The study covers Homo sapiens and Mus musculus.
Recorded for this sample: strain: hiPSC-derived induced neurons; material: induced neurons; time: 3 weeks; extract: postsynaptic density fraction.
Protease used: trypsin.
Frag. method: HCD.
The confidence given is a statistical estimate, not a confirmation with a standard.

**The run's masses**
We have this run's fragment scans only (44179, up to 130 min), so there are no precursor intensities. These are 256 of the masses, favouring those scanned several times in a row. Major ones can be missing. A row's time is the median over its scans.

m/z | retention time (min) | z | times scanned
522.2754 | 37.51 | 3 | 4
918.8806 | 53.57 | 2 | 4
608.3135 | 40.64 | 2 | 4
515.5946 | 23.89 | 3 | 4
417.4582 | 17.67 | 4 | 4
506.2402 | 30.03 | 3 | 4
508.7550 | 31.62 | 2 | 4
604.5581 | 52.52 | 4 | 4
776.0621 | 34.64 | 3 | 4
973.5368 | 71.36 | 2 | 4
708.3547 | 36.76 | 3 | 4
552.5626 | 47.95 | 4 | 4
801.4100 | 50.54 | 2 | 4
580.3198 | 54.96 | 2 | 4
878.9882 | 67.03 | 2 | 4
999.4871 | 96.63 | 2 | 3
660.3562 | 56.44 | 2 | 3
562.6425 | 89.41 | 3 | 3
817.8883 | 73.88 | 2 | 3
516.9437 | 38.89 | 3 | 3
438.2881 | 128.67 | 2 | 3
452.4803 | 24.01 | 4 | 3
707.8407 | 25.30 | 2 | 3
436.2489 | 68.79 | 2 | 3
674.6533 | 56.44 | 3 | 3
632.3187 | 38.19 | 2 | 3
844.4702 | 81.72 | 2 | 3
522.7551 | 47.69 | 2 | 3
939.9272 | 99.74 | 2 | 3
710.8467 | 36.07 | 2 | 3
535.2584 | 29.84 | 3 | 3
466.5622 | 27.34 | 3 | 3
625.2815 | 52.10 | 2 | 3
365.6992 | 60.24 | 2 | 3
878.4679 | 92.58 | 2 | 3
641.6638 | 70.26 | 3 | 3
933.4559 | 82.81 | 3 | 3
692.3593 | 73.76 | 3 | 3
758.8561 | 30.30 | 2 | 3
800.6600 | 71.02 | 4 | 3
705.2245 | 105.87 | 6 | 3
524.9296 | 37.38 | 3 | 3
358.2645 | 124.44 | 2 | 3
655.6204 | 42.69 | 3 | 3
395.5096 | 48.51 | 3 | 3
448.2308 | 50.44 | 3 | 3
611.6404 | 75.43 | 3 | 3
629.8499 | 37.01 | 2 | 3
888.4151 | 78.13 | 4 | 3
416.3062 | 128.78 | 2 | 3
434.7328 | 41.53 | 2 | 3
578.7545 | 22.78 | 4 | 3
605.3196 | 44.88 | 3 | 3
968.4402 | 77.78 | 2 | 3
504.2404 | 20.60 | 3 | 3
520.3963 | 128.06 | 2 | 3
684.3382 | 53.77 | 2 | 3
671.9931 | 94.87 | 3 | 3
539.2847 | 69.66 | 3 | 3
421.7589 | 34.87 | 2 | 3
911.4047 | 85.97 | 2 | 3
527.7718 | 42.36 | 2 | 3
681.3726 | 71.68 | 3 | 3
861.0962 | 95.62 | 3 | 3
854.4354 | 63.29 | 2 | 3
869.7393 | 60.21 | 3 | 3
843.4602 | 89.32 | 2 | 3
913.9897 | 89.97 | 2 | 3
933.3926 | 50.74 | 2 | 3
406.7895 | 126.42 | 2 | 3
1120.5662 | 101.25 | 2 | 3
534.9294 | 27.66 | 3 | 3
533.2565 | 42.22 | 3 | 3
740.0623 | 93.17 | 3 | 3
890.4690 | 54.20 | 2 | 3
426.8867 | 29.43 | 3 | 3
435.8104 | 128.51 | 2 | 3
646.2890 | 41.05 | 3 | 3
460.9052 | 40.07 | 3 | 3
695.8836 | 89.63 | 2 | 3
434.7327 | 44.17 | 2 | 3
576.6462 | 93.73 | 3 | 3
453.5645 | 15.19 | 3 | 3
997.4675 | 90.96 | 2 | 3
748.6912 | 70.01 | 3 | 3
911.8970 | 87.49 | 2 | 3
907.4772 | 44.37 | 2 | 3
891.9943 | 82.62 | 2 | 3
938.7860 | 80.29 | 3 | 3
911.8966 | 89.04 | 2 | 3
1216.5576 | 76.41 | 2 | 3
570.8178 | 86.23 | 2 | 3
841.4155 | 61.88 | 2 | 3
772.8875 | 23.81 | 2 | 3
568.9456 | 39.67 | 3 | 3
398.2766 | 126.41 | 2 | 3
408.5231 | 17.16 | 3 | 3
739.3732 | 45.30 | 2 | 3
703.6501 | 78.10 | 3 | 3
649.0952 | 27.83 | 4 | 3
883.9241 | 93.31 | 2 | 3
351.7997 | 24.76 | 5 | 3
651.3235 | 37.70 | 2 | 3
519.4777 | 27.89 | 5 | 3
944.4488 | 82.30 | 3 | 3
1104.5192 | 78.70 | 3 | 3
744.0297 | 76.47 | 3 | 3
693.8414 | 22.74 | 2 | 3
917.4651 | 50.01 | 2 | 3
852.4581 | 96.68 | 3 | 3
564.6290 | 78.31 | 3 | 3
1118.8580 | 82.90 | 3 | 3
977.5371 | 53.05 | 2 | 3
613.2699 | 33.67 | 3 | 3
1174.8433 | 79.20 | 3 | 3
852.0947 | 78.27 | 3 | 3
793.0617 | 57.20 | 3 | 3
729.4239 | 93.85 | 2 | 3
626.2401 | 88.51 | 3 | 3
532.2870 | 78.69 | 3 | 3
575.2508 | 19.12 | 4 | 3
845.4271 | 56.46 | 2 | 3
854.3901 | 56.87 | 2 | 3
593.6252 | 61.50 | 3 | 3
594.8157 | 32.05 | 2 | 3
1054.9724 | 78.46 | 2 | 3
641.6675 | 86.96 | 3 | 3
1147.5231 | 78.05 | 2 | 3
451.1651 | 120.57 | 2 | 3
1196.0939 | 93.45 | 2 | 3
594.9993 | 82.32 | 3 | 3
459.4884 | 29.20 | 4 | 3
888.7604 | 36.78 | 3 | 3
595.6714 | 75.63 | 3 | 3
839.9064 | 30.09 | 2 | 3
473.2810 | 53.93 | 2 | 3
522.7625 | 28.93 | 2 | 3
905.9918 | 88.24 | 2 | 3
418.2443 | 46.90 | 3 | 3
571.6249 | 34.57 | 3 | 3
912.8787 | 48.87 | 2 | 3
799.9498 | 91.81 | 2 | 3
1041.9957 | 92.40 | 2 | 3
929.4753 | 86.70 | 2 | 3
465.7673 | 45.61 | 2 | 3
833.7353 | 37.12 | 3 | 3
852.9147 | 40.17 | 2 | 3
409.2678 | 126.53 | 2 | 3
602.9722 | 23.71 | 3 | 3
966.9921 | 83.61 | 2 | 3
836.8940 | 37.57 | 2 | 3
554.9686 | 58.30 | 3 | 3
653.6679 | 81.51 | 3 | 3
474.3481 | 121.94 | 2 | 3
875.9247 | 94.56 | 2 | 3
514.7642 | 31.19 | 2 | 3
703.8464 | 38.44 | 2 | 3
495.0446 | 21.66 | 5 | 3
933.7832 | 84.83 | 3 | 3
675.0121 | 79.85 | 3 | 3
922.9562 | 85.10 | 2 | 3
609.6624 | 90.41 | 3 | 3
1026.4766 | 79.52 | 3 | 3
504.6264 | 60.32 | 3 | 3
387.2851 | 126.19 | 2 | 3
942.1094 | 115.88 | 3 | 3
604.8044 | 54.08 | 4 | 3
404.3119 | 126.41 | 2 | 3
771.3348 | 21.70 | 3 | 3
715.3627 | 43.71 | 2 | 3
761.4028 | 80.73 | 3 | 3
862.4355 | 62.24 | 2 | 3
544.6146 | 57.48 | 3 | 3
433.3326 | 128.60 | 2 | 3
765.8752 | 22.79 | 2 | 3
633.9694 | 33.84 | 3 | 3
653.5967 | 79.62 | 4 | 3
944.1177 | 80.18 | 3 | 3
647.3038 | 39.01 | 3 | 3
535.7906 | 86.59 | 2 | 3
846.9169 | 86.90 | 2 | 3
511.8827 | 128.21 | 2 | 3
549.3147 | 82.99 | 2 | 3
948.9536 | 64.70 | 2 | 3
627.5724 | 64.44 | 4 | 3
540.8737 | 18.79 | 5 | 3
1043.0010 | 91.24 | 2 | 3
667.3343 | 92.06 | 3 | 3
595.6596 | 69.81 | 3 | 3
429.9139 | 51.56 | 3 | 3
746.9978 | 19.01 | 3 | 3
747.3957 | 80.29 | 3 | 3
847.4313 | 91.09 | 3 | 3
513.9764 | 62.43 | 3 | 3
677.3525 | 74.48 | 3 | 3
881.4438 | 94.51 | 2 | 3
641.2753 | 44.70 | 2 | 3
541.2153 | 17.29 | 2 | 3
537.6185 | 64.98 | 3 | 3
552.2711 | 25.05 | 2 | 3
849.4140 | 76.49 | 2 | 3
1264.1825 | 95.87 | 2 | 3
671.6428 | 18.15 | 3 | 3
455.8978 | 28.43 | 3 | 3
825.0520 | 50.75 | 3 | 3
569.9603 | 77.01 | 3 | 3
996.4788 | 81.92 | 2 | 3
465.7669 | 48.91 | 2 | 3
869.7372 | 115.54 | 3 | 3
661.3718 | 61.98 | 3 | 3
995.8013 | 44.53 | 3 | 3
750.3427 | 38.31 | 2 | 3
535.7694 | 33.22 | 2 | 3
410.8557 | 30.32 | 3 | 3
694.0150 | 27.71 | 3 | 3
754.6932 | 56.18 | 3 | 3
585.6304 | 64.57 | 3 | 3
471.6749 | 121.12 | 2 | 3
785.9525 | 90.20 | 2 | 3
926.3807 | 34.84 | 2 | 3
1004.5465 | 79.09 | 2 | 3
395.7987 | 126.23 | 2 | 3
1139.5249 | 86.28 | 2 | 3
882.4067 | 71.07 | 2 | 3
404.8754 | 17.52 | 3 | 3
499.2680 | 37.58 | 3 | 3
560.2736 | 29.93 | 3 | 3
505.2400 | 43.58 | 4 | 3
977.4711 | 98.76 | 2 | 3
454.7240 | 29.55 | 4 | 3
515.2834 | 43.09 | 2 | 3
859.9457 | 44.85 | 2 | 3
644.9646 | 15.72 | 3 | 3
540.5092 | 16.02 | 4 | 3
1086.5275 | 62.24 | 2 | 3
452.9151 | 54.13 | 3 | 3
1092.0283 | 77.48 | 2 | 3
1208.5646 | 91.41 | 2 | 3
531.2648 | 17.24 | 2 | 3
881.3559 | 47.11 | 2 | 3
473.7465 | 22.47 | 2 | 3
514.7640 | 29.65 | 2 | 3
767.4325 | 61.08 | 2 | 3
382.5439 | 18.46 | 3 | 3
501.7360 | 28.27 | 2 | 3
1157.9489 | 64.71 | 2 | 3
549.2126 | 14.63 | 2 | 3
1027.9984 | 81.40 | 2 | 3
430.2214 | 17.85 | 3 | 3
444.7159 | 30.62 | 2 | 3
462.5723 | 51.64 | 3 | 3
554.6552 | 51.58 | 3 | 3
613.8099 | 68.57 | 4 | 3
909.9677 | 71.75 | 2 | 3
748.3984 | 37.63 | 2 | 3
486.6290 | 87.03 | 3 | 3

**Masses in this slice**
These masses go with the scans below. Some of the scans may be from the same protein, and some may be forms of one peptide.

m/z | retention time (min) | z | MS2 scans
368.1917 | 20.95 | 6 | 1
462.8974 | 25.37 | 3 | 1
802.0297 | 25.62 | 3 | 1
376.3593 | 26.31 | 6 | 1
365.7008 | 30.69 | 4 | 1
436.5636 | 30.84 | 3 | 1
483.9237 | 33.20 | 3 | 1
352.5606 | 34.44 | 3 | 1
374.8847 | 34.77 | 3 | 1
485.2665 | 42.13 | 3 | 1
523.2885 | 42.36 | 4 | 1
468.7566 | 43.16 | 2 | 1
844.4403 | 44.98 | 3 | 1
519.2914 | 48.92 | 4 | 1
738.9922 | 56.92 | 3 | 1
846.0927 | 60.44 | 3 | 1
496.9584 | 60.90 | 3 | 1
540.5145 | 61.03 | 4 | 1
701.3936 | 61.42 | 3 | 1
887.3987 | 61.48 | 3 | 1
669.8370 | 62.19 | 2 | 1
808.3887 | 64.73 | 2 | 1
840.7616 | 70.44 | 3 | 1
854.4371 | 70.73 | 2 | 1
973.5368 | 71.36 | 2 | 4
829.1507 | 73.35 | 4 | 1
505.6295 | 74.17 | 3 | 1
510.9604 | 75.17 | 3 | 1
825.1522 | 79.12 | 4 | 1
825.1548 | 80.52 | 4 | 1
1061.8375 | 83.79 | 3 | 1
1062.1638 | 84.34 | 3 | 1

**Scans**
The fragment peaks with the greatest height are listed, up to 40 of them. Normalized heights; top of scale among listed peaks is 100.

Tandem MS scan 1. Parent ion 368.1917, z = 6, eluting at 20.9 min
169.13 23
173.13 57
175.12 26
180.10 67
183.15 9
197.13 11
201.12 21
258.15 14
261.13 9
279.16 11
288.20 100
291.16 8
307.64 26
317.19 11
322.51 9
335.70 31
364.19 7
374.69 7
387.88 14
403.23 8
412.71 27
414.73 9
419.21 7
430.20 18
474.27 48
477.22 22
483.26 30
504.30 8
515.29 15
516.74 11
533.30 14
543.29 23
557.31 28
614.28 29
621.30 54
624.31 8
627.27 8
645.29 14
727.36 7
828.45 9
Leading candidate: SLEEERTPTPVHYRPHGAK
How sure: possible, 60%
Competing matches: other, possible, 40%
Identified fragments: 173.13 [a(2)] | 201.12 [b(2)] | 322.51 [y(8)+++] | 387.88 [y(10)+++] | 414.73 [y(7)++] | 483.26 [y(8)++] | 828.45 [y(7)]

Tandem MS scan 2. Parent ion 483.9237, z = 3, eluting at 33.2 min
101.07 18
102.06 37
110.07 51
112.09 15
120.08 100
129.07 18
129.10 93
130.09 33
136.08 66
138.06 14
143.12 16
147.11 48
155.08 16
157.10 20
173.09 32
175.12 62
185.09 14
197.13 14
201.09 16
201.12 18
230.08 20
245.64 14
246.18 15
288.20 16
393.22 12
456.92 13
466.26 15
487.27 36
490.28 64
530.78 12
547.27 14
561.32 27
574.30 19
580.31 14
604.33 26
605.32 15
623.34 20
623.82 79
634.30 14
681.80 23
Leading candidate: QIKDGVTM[Oxidation]APAFR
How sure: probable, 90%
Identified fragments: 101.07 [a(1)] | 112.09 [immonium R-NH3] | 120.08 [immonium F] | 175.12 [y(1)] | 245.64 [y(4)++] | 393.22 [y(3)] | 490.28 [y(4)] | 561.32 [y(5)]

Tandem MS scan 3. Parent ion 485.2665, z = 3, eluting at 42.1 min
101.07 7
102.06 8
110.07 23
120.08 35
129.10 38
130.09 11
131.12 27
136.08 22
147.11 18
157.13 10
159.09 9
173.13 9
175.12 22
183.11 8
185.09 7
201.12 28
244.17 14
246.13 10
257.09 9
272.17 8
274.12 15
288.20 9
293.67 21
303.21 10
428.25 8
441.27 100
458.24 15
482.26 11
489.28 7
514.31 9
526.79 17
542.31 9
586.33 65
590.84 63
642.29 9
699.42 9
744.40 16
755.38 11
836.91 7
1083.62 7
Leading candidate: IC[Carbamidomethyl]PPSSLLPADRK
How sure: confident, 99%
Identified fragments: 129.10 [y(1)-H2O] | 130.09 [y(1)-NH3] | 147.11 [y(1)] | 173.13 [internal SL-CO] | 183.11 [internal SL-H2O] | 185.09 [internal PS] | 201.12 [internal SL] | 246.13 [a(2)] | 274.12 [b(2)] | 293.67 [y(5)++] | 303.21 [y(2)] | 482.26 [internal PPSSL] | 489.28 [y(4)] | 542.31 [y(10)++] | 586.33 [y(5)] | 590.84 [y(11)++] | 642.29 [b(6)] | 699.42 [y(6)] | 755.38 [b(7)] | 1083.62 [y(10)]

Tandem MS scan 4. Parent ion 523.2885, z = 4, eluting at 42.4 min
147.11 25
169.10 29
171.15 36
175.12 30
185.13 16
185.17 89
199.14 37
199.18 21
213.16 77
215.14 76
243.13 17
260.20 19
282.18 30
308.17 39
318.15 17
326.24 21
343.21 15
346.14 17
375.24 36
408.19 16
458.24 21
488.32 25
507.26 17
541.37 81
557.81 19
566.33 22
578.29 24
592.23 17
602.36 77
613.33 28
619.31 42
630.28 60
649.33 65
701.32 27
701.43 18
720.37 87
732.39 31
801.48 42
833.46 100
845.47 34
Leading candidate: KISSPTGSKDLQM[Oxidation]VNISLR
How sure: probable, 90%
Identified fragments: 175.12 [y(1)] | 375.24 [y(3)] | 488.32 [y(4)] | 557.81 [b(11)++] | 602.36 [y(5)] | 613.33 [b(12)-NH3++] | 701.43 [y(6)]

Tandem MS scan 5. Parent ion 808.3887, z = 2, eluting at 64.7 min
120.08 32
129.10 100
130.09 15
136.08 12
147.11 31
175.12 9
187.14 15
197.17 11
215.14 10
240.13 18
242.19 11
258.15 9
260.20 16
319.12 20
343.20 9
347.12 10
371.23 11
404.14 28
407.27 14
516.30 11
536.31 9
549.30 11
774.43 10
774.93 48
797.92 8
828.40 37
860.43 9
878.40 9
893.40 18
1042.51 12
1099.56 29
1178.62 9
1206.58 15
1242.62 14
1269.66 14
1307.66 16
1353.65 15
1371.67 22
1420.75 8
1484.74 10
Leading candidate: C[Carbamidomethyl]WGIGTIPEAC[Carbamidomethyl]PVR
How sure: probable, 90%
Identified fragments: 175.12 [y(1)] | 319.12 [a(2)] | 347.12 [b(2)] | 404.14 [b(3)] | 828.40 [y(7)] | 1099.56 [y(10)] | 1269.66 [y(12)]

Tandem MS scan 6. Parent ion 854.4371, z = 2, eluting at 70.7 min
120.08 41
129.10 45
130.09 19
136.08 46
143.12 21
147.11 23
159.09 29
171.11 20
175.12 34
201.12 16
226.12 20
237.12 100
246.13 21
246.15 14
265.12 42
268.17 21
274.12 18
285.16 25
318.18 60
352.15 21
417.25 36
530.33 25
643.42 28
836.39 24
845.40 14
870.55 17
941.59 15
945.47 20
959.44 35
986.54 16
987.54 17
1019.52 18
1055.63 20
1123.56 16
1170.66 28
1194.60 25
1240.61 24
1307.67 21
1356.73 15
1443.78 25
Leading candidate: TYSWDNAQVILVGNK
How sure: possible, 50%
Competing matches: TYSWDNAQVLLVGNK, possible, 50%
These differ only by I and L, which have the same mass.
Identified fragments for the leading candidate: 129.10 [y(1)-H2O] | 130.09 [y(1)-NH3] | 136.08 [immonium Y] | 147.11 [y(1)] | 159.09 [immonium W] | 237.12 [a(2)] | 246.13 [internal SW-CO] | 265.12 [b(2)] | 274.12 [internal SW] | 318.18 [y(3)] | 352.15 [b(3)] | 417.25 [y(4)] | 530.33 [y(5)] | 643.42 [y(6)] | 870.55 [y(8)] | 941.59 [y(9)] | 1055.63 [y(10)] | 1170.66 [y(11)] | 1356.73 [y(12)] | 1443.78 [y(13)]

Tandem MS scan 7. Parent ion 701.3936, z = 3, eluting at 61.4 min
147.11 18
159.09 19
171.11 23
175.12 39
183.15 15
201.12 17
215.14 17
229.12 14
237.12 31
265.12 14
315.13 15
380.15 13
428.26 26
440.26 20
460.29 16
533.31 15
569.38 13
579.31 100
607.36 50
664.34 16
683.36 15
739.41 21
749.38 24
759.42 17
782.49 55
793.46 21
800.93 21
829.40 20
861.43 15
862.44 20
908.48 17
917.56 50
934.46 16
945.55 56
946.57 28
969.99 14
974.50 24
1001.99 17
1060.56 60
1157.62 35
Leading candidate: RVLVTVNYPPTITDVTSAR
How sure: probable, 90%
Identified fragments: 175.12 [y(1)] | 533.31 [y(5)] | 569.38 [b(5)] | 579.31 [y(11)++] | 749.38 [y(7)] | 782.49 [b(7)] | 917.56 [a(8)] | 945.55 [b(8)] | 1060.56 [y(10)] | 1157.62 [y(11)]

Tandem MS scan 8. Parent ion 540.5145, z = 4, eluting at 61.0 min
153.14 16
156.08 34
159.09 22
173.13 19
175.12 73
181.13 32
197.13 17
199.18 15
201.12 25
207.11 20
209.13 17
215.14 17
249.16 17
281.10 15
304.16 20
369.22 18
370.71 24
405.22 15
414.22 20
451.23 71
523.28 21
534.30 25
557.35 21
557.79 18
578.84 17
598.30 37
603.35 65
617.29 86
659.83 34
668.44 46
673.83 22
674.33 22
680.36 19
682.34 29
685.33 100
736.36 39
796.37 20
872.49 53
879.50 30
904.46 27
Leading candidate: KYWEDGSRPNLQSFFER
How sure: probable, 90%
Identified fragments: 159.09 [immonium W] | 175.12 [y(1)] | 304.16 [y(2)] | 451.23 [y(3)] | 598.30 [y(4)] | 617.29 [b(10)++] | 673.83 [b(11)++] | 674.33 [b(11)++ isotope] | 682.34 [y(11)-NH3++] | 685.33 [y(5)] | 796.37 [y(6)-NH3]

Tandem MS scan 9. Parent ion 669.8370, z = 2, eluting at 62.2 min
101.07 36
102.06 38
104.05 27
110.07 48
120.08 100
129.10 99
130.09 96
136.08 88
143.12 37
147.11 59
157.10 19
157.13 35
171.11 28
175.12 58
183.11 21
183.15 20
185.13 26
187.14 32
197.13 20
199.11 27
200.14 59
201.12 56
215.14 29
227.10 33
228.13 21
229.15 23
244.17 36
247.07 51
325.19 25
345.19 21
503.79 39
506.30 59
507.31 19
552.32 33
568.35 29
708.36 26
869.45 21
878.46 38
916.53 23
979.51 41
Leading candidate: MDITGLSDPYVK
How sure: confident, 99%
Identified fragments: 104.05 [immonium M] | 129.10 [y(1)-H2O] | 130.09 [y(1)-NH3] | 136.08 [immonium Y] | 147.11 [y(1)] | 229.15 [y(2)-NH3] | 247.07 [b(2)] | 506.30 [y(4)] | 708.36 [y(6)] | 878.46 [y(8)] | 979.51 [y(9)]

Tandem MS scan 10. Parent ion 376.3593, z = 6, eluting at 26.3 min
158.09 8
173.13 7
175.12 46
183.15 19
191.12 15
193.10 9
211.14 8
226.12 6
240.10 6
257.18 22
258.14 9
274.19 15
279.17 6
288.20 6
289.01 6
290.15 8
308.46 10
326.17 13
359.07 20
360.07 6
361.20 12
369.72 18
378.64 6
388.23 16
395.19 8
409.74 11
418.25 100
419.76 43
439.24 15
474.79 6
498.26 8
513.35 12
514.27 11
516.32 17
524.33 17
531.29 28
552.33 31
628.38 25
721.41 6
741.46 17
Leading candidate: LNFSHGTHEYHAETIKNVR
How sure: possible, 60%
Competing matches: other, possible, 40%
Identified fragments: 158.09 [y(1)-NH3] | 175.12 [y(1)] | 274.19 [y(2)] | 388.23 [y(3)] | 516.32 [y(4)]

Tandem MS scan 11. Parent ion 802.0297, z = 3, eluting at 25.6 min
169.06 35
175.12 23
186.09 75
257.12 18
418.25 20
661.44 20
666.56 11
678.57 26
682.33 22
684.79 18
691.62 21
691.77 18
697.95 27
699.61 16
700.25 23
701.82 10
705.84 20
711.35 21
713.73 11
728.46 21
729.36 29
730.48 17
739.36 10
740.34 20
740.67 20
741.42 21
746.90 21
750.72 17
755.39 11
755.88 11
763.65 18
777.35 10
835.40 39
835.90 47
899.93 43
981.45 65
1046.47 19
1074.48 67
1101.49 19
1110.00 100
Leading candidate: GQAGEYEC[Carbamidomethyl]VTHNGVNSAPDSRR
How sure: probable, 90%
Identified fragments: 169.06 [b(2)-NH3] | 175.12 [y(1)] | 186.09 [b(2)] | 257.12 [b(3)] | 418.25 [y(3)] | 705.84 [y(13)++] | 755.39 [y(14)++] | 755.88 [y(14)++ isotope] | 835.40 [y(15)++] | 835.90 [y(15)++ isotope] | 899.93 [y(16)++] | 981.45 [y(17)++] | 1074.48 [y(19)++] | 1101.49 [y(20)-NH3++] | 1110.00 [y(20)++]

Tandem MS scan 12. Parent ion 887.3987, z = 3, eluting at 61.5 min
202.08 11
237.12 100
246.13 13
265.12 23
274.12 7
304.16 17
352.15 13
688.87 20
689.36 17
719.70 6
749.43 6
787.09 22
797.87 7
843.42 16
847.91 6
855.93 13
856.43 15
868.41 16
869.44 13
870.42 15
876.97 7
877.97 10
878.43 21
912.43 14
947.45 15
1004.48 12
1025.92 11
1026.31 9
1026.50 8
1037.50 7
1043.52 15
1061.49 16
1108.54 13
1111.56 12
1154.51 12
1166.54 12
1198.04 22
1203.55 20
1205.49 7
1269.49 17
Leading candidate: TYSWDNAQVILVGNKC[Carbamidomethyl]DM[Oxidation]EDER at M+1
How sure: possible, 45%
Competing matches: TYSWDNAQVLLVGNKC[Carbamidomethyl]DM[Oxidation]EDER at M+1, possible, 45%
These differ only by I and L, which have the same mass.
Identified fragments for the leading candidate: 237.12 [a(2)] | 265.12 [b(2)] | 304.16 [y(2)] | 352.15 [b(3)] | 797.87 [y(13)++] | 1061.49 [y(18)++] | 1154.51 [y(19)++] | 1198.04 [y(20)++] | 1205.49 [y(10)-CH4SO] | 1269.49 [y(10)]

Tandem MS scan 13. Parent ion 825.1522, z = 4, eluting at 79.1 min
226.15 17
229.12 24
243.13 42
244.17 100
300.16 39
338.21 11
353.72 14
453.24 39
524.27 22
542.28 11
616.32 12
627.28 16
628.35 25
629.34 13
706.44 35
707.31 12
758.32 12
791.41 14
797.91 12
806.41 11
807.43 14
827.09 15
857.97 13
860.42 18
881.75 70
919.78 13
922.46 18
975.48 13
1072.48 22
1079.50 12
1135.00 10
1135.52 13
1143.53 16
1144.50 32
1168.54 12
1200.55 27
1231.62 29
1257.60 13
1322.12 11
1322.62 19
Leading candidate: ELLDALPM[Oxidation]DAYTHGC[Carbamidomethyl]ILHPELTTDSMIPK
How sure: possible, 60%
Competing matches: other, possible, 40%
Identified fragments: 226.15 [y(2)-H2O] | 229.12 [internal LD] | 243.13 [b(2)] | 244.17 [y(2)] | 300.16 [internal LDA] | 338.21 [b(3)-H2O] | 453.24 [b(4)-H2O] | 524.27 [b(5)-H2O] | 542.28 [b(5)] | 616.32 [y(11)++] | 791.41 [y(7)] | 881.75 [y(23)+++] | 1231.62 [y(11)] | 1322.12 [y(23)++] | 1322.62 [y(23)++ isotope]

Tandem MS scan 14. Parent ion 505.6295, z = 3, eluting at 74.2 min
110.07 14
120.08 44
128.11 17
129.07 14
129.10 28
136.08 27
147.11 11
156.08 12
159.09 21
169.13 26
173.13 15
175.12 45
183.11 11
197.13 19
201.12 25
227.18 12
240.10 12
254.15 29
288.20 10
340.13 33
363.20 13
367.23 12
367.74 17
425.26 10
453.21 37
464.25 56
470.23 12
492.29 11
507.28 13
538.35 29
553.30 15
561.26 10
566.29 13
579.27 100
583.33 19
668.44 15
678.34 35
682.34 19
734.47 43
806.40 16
Leading candidate: [Delta:H(2)C(2)]-LNLGEEVPVIIHR
How sure: probable, 90%
Identified fragments: 110.07 [immonium H] | 175.12 [y(1)] | 254.15 [b(2)] | 367.23 [b(3)] | 367.74 [y(6)++] | 425.26 [y(3)] | 538.35 [y(4)] | 553.30 [b(5)] | 682.34 [b(6)] | 734.47 [y(6)]

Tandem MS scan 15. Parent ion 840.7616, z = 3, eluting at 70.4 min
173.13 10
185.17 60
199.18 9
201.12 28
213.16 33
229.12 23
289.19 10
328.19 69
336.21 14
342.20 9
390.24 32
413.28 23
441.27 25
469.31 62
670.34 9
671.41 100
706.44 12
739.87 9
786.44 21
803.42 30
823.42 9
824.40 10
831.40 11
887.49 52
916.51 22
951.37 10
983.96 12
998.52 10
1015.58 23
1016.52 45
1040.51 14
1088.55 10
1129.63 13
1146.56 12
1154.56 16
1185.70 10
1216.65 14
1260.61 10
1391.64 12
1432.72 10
Leading candidate: LVDIIC[Carbamidomethyl]DKMSESLETDPAITAAK
How sure: confident, 99%
Identified fragments: 185.17 [a(2)] | 201.12 [y(2)-NH3] | 213.16 [b(2)] | 229.12 [internal DI] | 289.19 [y(3)] | 328.19 [b(3)] | 336.21 [y(7)++] | 342.20 [internal DII] | 390.24 [y(4)] | 413.28 [a(4)] | 441.27 [b(4)] | 671.41 [y(7)] | 786.44 [y(8)] | 887.49 [y(9)] | 983.96 [y(18)++] | 998.52 [y(10)-H2O] | 1016.52 [y(10)] | 1040.51 [y(19)++] | 1088.55 [b(9)] | 1129.63 [y(11)] | 1154.56 [y(21)++] | 1216.65 [y(12)] | 1391.64 [b(12)] | 1432.72 [y(14)]

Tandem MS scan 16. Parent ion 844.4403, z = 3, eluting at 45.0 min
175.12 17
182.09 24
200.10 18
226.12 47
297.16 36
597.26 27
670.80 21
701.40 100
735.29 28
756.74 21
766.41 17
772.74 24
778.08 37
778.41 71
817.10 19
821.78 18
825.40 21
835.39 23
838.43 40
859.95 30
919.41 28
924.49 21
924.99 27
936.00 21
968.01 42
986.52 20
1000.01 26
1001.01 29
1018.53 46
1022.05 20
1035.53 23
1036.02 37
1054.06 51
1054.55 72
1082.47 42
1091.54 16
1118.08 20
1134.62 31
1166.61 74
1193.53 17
Leading candidate: QAPQATSGLM[Oxidation]EPPGPSTPIVQRPR
How sure: probable, 90%
Identified fragments: 175.12 [y(1)] | 182.09 [b(2)-H2O] | 200.10 [b(2)] | 297.16 [b(3)] | 701.40 [y(13)++] | 778.08 [y(22)+++] | 778.41 [y(22)+++ isotope] | 838.43 [prec-H2O+++] | 924.49 [y(17)++] | 924.99 [y(17)++ isotope] | 968.01 [y(18)++] | 1018.53 [y(19)++] | 1054.06 [y(20)++] | 1118.08 [y(21)++] | 1166.61 [y(22)++]

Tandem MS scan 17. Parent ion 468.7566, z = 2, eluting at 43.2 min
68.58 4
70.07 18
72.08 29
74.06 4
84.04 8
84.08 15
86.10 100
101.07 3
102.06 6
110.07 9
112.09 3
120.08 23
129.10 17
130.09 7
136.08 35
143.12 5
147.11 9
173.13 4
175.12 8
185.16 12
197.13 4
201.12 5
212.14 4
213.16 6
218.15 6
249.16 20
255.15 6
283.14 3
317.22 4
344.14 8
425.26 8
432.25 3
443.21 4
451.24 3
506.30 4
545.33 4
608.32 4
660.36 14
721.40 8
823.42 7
Leading candidate: LYDIDVAK
How sure: confident, 99%
Identified fragments: 72.08 [immonium V] | 84.08 [immonium K-NH3] | 86.10 [immonium L/I] | 129.10 [y(1)-H2O] | 130.09 [y(1)-NH3] | 136.08 [immonium Y] | 147.11 [y(1)] | 201.12 [y(2)-NH3] | 218.15 [y(2)] | 249.16 [a(2)] | 317.22 [y(3)] | 344.14 [internal DID] | 432.25 [y(4)] | 443.21 [internal DIDV] | 545.33 [y(5)] | 660.36 [y(6)] | 823.42 [y(7)]

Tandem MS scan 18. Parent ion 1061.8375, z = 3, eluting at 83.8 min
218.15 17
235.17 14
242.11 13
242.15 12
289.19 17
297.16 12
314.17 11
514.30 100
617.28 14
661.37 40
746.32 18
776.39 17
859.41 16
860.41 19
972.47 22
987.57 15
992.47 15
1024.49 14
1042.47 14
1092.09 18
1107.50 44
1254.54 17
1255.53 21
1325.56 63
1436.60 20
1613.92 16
Leading candidate: ALESSEELLETANQTLQAM[Oxidation]DSEDFPQAAK at M+1
How sure: probable, 95%
Identified fragments: 218.15 [y(2)] | 242.15 [internal LQ] | 289.19 [y(3)] | 297.16 [internal PQA] | 314.17 [b(3)] | 514.30 [y(5)] | 617.28 [b(6)] | 661.37 [y(6)] | 746.32 [b(7)] | 776.39 [y(7)] | 859.41 [b(8)] | 860.41 [b(8) isotope] | 992.47 [y(9)] | 1107.50 [y(10)] | 1254.54 [y(11)] | 1255.53 [y(11) isotope] | 1325.56 [y(12)] | 1436.60 [y(13)-NH3]

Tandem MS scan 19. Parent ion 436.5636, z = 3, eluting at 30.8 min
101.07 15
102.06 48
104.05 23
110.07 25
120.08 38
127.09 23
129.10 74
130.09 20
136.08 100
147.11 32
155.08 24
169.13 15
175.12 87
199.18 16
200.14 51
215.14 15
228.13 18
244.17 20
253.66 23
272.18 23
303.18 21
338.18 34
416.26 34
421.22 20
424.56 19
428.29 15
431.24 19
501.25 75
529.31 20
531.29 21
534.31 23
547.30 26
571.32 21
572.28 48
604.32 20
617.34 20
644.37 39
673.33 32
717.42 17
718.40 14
Leading candidate: YRTITTAYYR
How sure: confident, 99%
Identified fragments: 136.08 [immonium Y] | 175.12 [y(1)] | 338.18 [y(2)] | 421.22 [b(3)] | 501.25 [y(3)] | 534.31 [b(4)] | 572.28 [y(4)] | 617.34 [b(5)-H2O] | 673.33 [y(5)]

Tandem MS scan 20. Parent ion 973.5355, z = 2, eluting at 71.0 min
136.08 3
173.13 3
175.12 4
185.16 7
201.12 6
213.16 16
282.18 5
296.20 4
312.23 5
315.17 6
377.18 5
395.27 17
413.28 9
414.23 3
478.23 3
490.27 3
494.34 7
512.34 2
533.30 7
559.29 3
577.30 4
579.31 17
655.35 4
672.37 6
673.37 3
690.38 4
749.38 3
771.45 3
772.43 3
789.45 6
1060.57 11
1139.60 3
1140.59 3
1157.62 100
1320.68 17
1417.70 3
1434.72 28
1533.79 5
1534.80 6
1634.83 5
Against scan 7, this peptide measures about 156.10 Da lighter. Shared peaks include that scan's y(1), y(5), y(7), y(10), y(11) and y(11)++. Shifted by that mass: scan 7's b(5) to 413.28 (b(4) here), b(8) to 789.45 (b(7) here).
Leading candidate: VLVTVNYPPTITDVTSAR
How sure: confident, 99%
Identified fragments: 136.08 [immonium Y] | 173.13 [internal VT-CO] | 175.12 [y(1)] | 185.16 [a(2)] | 201.12 [internal VT] | 213.16 [b(2)] | 312.23 [b(3)] | 315.17 [internal TVN] | 377.18 [internal VNY] | 395.27 [b(4)-H2O] | 413.28 [b(4)] | 414.23 [internal VTVN] | 478.23 [internal TVNY] | 494.34 [b(5)-H2O] | 512.34 [b(5)] | 533.30 [y(5)] | 579.31 [y(11)++] | 749.38 [y(7)] | 789.45 [b(7)] | 1060.57 [y(10)] | 1139.60 [y(11)-H2O] | 1140.59 [y(11)-NH3] | 1157.62 [y(11)] | 1320.68 [y(12)] | 1417.70 [y(13)-NH3] | 1434.72 [y(13)] | 1533.79 [y(14)] | 1534.80 [y(14) isotope] | 1634.83 [y(15)]

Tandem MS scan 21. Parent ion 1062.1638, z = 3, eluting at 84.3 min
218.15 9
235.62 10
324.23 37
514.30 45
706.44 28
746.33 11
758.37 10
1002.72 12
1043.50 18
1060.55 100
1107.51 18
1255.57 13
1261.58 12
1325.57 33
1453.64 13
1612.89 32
Leading candidate: ALESSEELLETANQTLQAM[Oxidation]DSEDFPQAAK at M+2
How sure: possible, 55%
Competing matches: other, possible, 45%
Identified fragments: 218.15 [y(2)] | 514.30 [y(5)] | 746.33 [b(7)] | 1107.51 [y(10)] | 1261.58 [y(12)-CH4SO] | 1325.57 [y(12)] | 1453.64 [y(13)]

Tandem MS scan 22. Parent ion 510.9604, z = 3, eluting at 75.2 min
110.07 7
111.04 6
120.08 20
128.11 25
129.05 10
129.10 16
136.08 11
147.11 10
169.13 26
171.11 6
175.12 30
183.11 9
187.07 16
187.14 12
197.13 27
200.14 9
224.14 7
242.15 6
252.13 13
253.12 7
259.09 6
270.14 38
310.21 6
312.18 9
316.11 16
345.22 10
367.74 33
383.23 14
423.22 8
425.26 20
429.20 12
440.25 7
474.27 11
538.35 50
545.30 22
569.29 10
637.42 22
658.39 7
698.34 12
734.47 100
Relative to scan 14, this peptide measures about 15.99 Da heavier. The peaks in common include that scan's y(1), y(3), y(4), y(6) and y(6)++. Shifted by that mass: that scan's b(2) to 270.14, b(3) to 383.23, b(5) to 569.29, b(6) to 698.34.
Leading candidate: [Acetyl]-LNLGEEVPVIIHR
How sure: probable, 85%
Competing matches: other, unlikely, 15%
Identified fragments: 110.07 [immonium H] | 128.11 [a(1)] | 169.13 [internal VP-CO] | 171.11 [internal LG] | 175.12 [y(1)] | 187.07 [internal GE] | 197.13 [internal VP] | 242.15 [a(2)] | 252.13 [b(2)-H2O] | 253.12 [b(2)-NH3] | 259.09 [internal EE] | 270.14 [b(2)] | 310.21 [internal PVI] | 312.18 [y(2)] | 316.11 [internal GEE] | 367.74 [y(6)++] | 383.23 [b(3)] | 423.22 [b(4)-NH3] | 425.26 [y(3)] | 429.20 [internal LGEE] | 440.25 [b(4)] | 538.35 [y(4)] | 569.29 [b(5)] | 637.42 [y(5)] | 698.34 [b(6)] | 734.47 [y(6)]

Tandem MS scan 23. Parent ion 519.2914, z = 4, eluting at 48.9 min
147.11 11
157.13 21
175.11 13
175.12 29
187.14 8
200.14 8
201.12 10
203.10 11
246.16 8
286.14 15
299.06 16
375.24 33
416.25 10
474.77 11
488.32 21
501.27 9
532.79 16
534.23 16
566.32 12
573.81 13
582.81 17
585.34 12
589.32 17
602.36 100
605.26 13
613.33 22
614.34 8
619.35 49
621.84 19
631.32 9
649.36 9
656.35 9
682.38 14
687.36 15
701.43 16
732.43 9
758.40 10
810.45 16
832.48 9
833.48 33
Relative to scan 4, the neutral mass is about 15.99 Da lighter. The peaks in common include scan 4's y(1), y(3), y(4), y(5) and y(6).
Leading candidate: KISSPTGSKDLQMVNISLR
How sure: confident, 99%
Identified fragments: 175.12 [y(1)] | 201.12 [internal IS] | 286.14 [internal SPT] | 375.24 [y(3)] | 416.25 [b(4)] | 488.32 [y(4)] | 501.27 [b(10)++] | 585.34 [y(5)-NH3] | 602.36 [y(5)] | 613.33 [b(12)-NH3++] | 621.84 [b(12)++] | 649.36 [y(18)+++] | 687.36 [b(13)++] | 701.43 [y(6)] | 758.40 [b(8)] | 832.48 [y(7)]

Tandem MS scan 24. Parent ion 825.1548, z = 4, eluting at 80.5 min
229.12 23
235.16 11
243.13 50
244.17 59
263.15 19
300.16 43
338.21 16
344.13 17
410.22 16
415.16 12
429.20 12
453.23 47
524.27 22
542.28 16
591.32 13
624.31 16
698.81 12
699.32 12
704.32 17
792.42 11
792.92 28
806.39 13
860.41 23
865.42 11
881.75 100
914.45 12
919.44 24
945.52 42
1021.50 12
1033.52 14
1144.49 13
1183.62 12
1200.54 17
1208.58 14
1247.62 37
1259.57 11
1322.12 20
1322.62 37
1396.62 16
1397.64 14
Leading candidate: ELLDALPMDAYTHGC[Carbamidomethyl]ILHPELTTDSM[Oxidation]IPK
How sure: probable, 90%
Identified fragments: 229.12 [internal LD] | 243.13 [b(2)] | 244.17 [y(2)] | 300.16 [internal LDA] | 338.21 [b(3)-H2O] | 344.13 [internal PMD] | 415.16 [internal PMDA] | 453.23 [b(4)-H2O] | 524.27 [b(5)-H2O] | 542.28 [b(5)] | 591.32 [y(5)] | 624.31 [y(11)++] | 881.75 [y(23)+++] | 914.45 [y(16)++] | 919.44 [y(24)+++] | 1033.52 [y(18)++] | 1183.62 [y(11)-CH4SO] | 1247.62 [y(11)] | 1322.12 [y(23)++] | 1322.62 [y(23)++ isotope]

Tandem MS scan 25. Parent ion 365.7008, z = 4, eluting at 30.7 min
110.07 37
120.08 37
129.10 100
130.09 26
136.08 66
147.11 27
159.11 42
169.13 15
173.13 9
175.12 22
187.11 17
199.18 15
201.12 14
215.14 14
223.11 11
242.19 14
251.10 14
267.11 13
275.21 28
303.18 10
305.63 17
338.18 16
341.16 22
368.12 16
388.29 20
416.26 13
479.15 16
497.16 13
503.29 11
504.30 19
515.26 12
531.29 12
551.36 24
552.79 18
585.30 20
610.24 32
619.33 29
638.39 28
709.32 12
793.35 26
Leading candidate: ILEHDDVSYLKK
How sure: confident, 99%
Identified fragments: 110.07 [immonium H] | 129.10 [y(1)-H2O] | 130.09 [y(1)-NH3] | 136.08 [immonium Y] | 147.11 [y(1)] | 199.18 [a(2)] | 275.21 [y(2)] | 368.12 [internal HDD] | 388.29 [y(3)] | 497.16 [internal EHDD] | 551.36 [y(4)] | 552.79 [y(9)++] | 638.39 [y(5)]

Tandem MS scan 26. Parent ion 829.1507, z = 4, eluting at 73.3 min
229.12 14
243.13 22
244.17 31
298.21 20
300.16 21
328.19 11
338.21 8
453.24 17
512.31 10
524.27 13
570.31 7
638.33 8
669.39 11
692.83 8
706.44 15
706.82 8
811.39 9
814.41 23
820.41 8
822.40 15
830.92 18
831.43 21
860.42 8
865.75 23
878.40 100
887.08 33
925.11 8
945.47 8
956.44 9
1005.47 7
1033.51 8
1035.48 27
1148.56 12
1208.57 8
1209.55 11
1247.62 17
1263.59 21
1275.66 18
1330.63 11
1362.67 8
Compared with scan 24, the neutral mass is about 15.98 Da heavier. Recurring here: that scan's b(2), y(2), y(11) and y(18)++. Shifted by that mass, divided by the ion's charge: that scan's y(23)+++ to 887.08.
Leading candidate: ELLDALPM[Oxidation]DAYTHGC[Carbamidomethyl]ILHPELTTDSM[Oxidation]IPK
How sure: possible, 60%
Competing matches: other, possible, 40%
Identified fragments: 243.13 [b(2)] | 244.17 [y(2)] | 300.16 [internal LDA] | 338.21 [b(3)-H2O] | 453.24 [b(4)-H2O] | 524.27 [b(5)-H2O] | 887.08 [y(23)+++] | 956.44 [b(17)-H2O++] | 1033.51 [y(18)++] | 1247.62 [y(11)]

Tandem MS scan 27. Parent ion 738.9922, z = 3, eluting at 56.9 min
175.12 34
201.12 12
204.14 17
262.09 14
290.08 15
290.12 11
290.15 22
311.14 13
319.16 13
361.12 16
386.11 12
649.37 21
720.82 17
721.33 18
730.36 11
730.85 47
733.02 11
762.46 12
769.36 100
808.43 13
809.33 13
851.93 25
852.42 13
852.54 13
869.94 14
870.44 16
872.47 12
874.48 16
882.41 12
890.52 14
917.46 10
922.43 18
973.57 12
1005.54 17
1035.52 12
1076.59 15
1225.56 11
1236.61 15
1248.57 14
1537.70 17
Leading candidate: C[Carbamidomethyl]EAM[Oxidation]AVPPADFQWYKDDR
How sure: probable, 90%
Identified fragments: 175.12 [y(1)] | 262.09 [a(2)] | 290.08 [b(2)] | 290.12 [internal AM[Oxidation]A] | 290.15 [y(2)] | 361.12 [b(3)] | 720.82 [y(11)++] | 721.33 [y(11)++ isotope] | 769.36 [y(12)++] | 882.41 [y(6)] | 1537.70 [y(12)]

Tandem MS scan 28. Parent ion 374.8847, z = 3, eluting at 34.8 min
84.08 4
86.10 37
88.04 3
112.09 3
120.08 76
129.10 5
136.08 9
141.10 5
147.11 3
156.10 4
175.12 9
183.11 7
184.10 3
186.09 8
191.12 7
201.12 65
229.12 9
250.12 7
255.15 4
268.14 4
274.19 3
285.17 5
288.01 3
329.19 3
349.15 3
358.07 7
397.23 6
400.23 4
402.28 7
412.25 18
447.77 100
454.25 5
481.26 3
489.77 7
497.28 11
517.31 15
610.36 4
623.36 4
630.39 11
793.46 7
Leading candidate: DLAGRLPAGPR
How sure: confident, 99%
Identified fragments: 86.10 [immonium L/I] | 88.04 [a(1)] | 112.09 [immonium R-NH3] | 175.12 [y(1)] | 201.12 [a(2)] | 229.12 [b(2)] | 255.15 [y(2)-NH3] | 285.17 [internal AGR] | 329.19 [y(3)] | 400.23 [y(4)] | 412.25 [y(8)++] | 447.77 [y(9)++] | 497.28 [y(5)] | 610.36 [y(6)]
Further peaks fit a co-eluting peptide: FANYIDKVR (3+), giving 274.19 [y(2)] | 402.28 [y(3)] | 517.31 [y(4)] | 630.39 [y(5)] | 793.46 [y(6)]

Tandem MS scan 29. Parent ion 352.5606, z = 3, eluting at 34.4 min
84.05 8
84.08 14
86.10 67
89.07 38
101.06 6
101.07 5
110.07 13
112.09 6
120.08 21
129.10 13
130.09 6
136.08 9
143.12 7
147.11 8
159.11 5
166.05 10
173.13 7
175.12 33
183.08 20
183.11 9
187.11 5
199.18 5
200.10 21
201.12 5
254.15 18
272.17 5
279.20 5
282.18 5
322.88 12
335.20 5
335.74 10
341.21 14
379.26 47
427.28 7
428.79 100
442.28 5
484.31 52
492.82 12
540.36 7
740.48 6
Leading candidate: AQVSLLIRR
How sure: confident, 99%
Identified fragments: 84.05 [immonium Q-NH3] | 86.10 [immonium L/I] | 101.07 [immonium Q] | 112.09 [immonium R-NH3] | 159.11 [internal VS-CO] | 173.13 [internal SL-CO] | 175.12 [y(1)] | 183.08 [b(2)-NH3] | 183.11 [internal SL-H2O] | 187.11 [internal VS] | 200.10 [b(2)] | 201.12 [internal SL] | 279.20 [y(4)++] | 335.74 [y(5)++] | 379.26 [y(6)++] | 427.28 [y(3)-NH3] | 428.79 [y(7)++] | 484.31 [y(8)-NH3++] | 492.82 [y(8)++] | 540.36 [y(4)-NH3] | 740.48 [y(6)-NH3]

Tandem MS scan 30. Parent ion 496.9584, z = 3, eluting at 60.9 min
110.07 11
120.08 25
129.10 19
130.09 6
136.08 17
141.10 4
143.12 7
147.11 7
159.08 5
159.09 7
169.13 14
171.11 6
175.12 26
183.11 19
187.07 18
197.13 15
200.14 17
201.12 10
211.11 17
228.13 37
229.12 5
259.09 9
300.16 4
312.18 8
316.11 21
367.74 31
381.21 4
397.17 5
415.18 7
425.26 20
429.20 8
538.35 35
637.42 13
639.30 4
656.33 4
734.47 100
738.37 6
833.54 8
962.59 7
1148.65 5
Compared with scan 14, this peptide measures about 26.01 Da lighter. Recurring here: scan 14's y(1), y(3), y(4), y(6) and y(6)++. Shifted by that mass: that scan's b(2) to 228.13, b(6) to 656.33.
Leading candidate: LNLGEEVPVIIHR
How sure: confident, 99%
Identified fragments: 110.07 [immonium H] | 143.12 [internal LG-CO] | 159.08 [internal GE-CO] | 169.13 [internal VP-CO] | 171.11 [internal LG] | 175.12 [y(1)] | 187.07 [internal GE] | 197.13 [internal VP] | 200.14 [a(2)] | 201.12 [internal EV-CO] | 211.11 [b(2)-NH3] | 228.13 [b(2)] | 229.12 [internal EV] | 259.09 [internal EE] | 300.16 [internal LGE] | 312.18 [y(2)] | 316.11 [internal GEE] | 367.74 [y(6)++] | 381.21 [b(4)-NH3] | 415.18 [internal GEEV] | 425.26 [y(3)] | 429.20 [internal LGEE] | 538.35 [y(4)] | 637.42 [y(5)] | 639.30 [b(6)-NH3] | 656.33 [b(6)] | 734.47 [y(6)] | 738.37 [b(7)-NH3] | 833.54 [y(7)] | 962.59 [y(8)] | 1148.65 [y(10)]

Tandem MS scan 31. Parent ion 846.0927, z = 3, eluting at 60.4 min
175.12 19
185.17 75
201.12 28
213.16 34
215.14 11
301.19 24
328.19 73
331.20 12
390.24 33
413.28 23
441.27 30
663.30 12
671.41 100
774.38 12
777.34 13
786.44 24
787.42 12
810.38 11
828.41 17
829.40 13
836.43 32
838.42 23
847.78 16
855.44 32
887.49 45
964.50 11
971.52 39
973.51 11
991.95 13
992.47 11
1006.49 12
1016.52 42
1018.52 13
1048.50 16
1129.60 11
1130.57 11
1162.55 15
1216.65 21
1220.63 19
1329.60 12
Compared with scan 15, the neutral mass is about 15.99 Da heavier. Recurring here: that scan's b(3), b(4), y(4), y(7), y(8), y(9), y(10) and y(12). Shifted by that mass, divided by the ion's charge: scan 15's y(18)++ to 991.95, y(19)++ to 1048.50, y(21)++ to 1162.55.
Leading candidate: LVDIIC[Carbamidomethyl]DKM[Oxidation]SESLETDPAITAAK
How sure: confident, 99%
Identified fragments: 185.17 [a(2)] | 201.12 [y(2)-NH3] | 213.16 [b(2)] | 215.14 [internal IT] | 328.19 [b(3)] | 390.24 [y(4)] | 413.28 [a(4)] | 441.27 [b(4)] | 671.41 [y(7)] | 786.44 [y(8)] | 887.49 [y(9)] | 991.95 [y(18)++] | 1016.52 [y(10)] | 1048.50 [y(19)++] | 1129.60 [y(11)] | 1162.55 [y(21)++] | 1216.65 [y(12)]

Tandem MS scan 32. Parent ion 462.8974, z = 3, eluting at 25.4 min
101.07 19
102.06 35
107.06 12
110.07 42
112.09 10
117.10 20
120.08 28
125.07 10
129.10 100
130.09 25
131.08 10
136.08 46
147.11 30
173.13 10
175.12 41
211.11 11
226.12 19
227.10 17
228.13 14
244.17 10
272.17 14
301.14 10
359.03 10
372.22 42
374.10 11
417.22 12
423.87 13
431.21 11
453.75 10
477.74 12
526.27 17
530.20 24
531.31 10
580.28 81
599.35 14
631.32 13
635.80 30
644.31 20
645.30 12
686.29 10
Leading candidate: NIGWKDYTAYR
How sure: possible, 60%
Competing matches: other, possible, 40%
Identified fragments: 112.09 [immonium R-NH3] | 136.08 [immonium Y] | 175.12 [y(1)] | 211.11 [b(2)-NH3] | 228.13 [b(2)] | 580.28 [y(9)++]
Further peaks fit a co-eluting peptide: AHSSM[Oxidation]VGVNLPQK (3+), giving 147.11 [y(1)] | 372.22 [y(3)] | 530.20 [b(5)] | 599.35 [y(5)] | 686.29 [b(7)]

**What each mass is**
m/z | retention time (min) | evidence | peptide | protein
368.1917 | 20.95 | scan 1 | SLEEERTPTPVHYRPHGAK (uncertain) | MRPL28, if the peptide is right
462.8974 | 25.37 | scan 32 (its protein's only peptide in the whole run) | NIGWKDYTAYR (uncertain) | THBS2, if the peptide is right (rests on one peptide)
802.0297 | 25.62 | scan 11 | GQAGEYEC[Carbamidomethyl]VTHNGVNSAPDSRR | IGLON5
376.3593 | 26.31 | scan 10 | LNFSHGTHEYHAETIKNVR (uncertain) | PKM, if the peptide is right
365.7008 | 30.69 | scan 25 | ILEHDDVSYLKK | GDAP1L1
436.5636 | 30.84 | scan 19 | YRTITTAYYR | RAB3C (or a close relative)
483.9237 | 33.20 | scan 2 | QIKDGVTM[Oxidation]APAFR | FSD1
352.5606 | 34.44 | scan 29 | AQVSLLIRR | PHB2
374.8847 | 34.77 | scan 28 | DLAGRLPAGPR | PHB2
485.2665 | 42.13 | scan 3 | IC[Carbamidomethyl]PPSSLLPADRK | KCTD16
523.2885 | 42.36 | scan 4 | KISSPTGSKDLQM[Oxidation]VNISLR | PHB2
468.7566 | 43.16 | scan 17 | LYDIDVAK | RPL23A
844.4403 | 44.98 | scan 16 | QAPQATSGLM[Oxidation]EPPGPSTPIVQRPR | SYN3
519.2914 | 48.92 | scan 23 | KISSPTGSKDLQMVNISLR | PHB2
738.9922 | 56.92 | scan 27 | C[Carbamidomethyl]EAM[Oxidation]AVPPADFQWYKDDR | IGLON5
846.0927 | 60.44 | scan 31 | LVDIIC[Carbamidomethyl]DKM[Oxidation]SESLETDPAITAAK | RAB3C
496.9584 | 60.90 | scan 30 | LNLGEEVPVIIHR | GDAP1L1
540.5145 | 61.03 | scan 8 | KYWEDGSRPNLQSFFER | GDAP1L1
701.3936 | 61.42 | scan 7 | RVLVTVNYPPTITDVTSAR | IGLON5
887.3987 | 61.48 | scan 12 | TYSWDNAQVILVGNKC[Carbamidomethyl]DM[Oxidation]EDER at M+1 (I or L uncertain) | RAB3C (or a close relative)
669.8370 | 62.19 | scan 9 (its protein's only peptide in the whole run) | MDITGLSDPYVK | Syt11 (rests on one peptide)
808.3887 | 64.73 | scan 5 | C[Carbamidomethyl]WGIGTIPEAC[Carbamidomethyl]PVR | FBN2
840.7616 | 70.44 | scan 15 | LVDIIC[Carbamidomethyl]DKMSESLETDPAITAAK | RAB3C
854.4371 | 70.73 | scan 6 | TYSWDNAQVILVGNK (I or L uncertain) | RAB3C (or a close relative)
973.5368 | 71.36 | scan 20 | VLVTVNYPPTITDVTSAR | IGLON5
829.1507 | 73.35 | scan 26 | ELLDALPM[Oxidation]DAYTHGC[Carbamidomethyl]ILHPELTTDSM[Oxidation]IPK (uncertain) | GDAP1L1, if the peptide is right
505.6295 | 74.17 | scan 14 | [Delta:H(2)C(2)]-LNLGEEVPVIIHR | GDAP1L1
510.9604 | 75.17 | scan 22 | [Acetyl]-LNLGEEVPVIIHR | GDAP1L1
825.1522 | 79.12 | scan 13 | ELLDALPM[Oxidation]DAYTHGC[Carbamidomethyl]ILHPELTTDSMIPK (uncertain) | GDAP1L1, if the peptide is right
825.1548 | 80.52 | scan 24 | ELLDALPMDAYTHGC[Carbamidomethyl]ILHPELTTDSM[Oxidation]IPK | GDAP1L1
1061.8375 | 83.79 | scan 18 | ALESSEELLETANQTLQAM[Oxidation]DSEDFPQAAK at M+1 | FSD1
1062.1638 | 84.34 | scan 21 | ALESSEELLETANQTLQAM[Oxidation]DSEDFPQAAK at M+2 (uncertain) | FSD1, if the peptide is right

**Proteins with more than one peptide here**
- Scans 2 and 18: 2 peptides of Fibronectin type III and SPRY domain-containing protein 1 (FSD1, Q9BTV5). These scans cover residues 90-131 of its 496 residues. Scan 21 may belong here too.
- Scans 4, 23, 28 and 29: 3 peptides of Prohibitin-2 (PHB2, Q99623). These scans cover residues 7-17, 89-107 and 158-166 of its 299 residues.
- Scans 6, 12, 15, 19 and 31: 4 peptides of Ras-related protein Rab-3C (RAB3C, Q96E17). These scans cover residues 92-101, 130-151 and 187-209 of its 227 residues. 3 of the peptides could also come from a close relative.
- Scans 7, 11, 20 and 27: 4 peptides of IgLON family member 5 (IGLON5, A6NGN9). These scans cover residues 188-227 and 238-255 of its 336 residues.
- Scans 8, 14, 22, 24, 25 and 30: 4 peptides of Ganglioside-induced differentiation-associated protein 1-like 1 (GDAP1L1, Q96MZ0). These scans cover residues 92-104, 147-175, 218-229 and 288-304 of its 367 residues. Scans 13 and 26 may belong here too.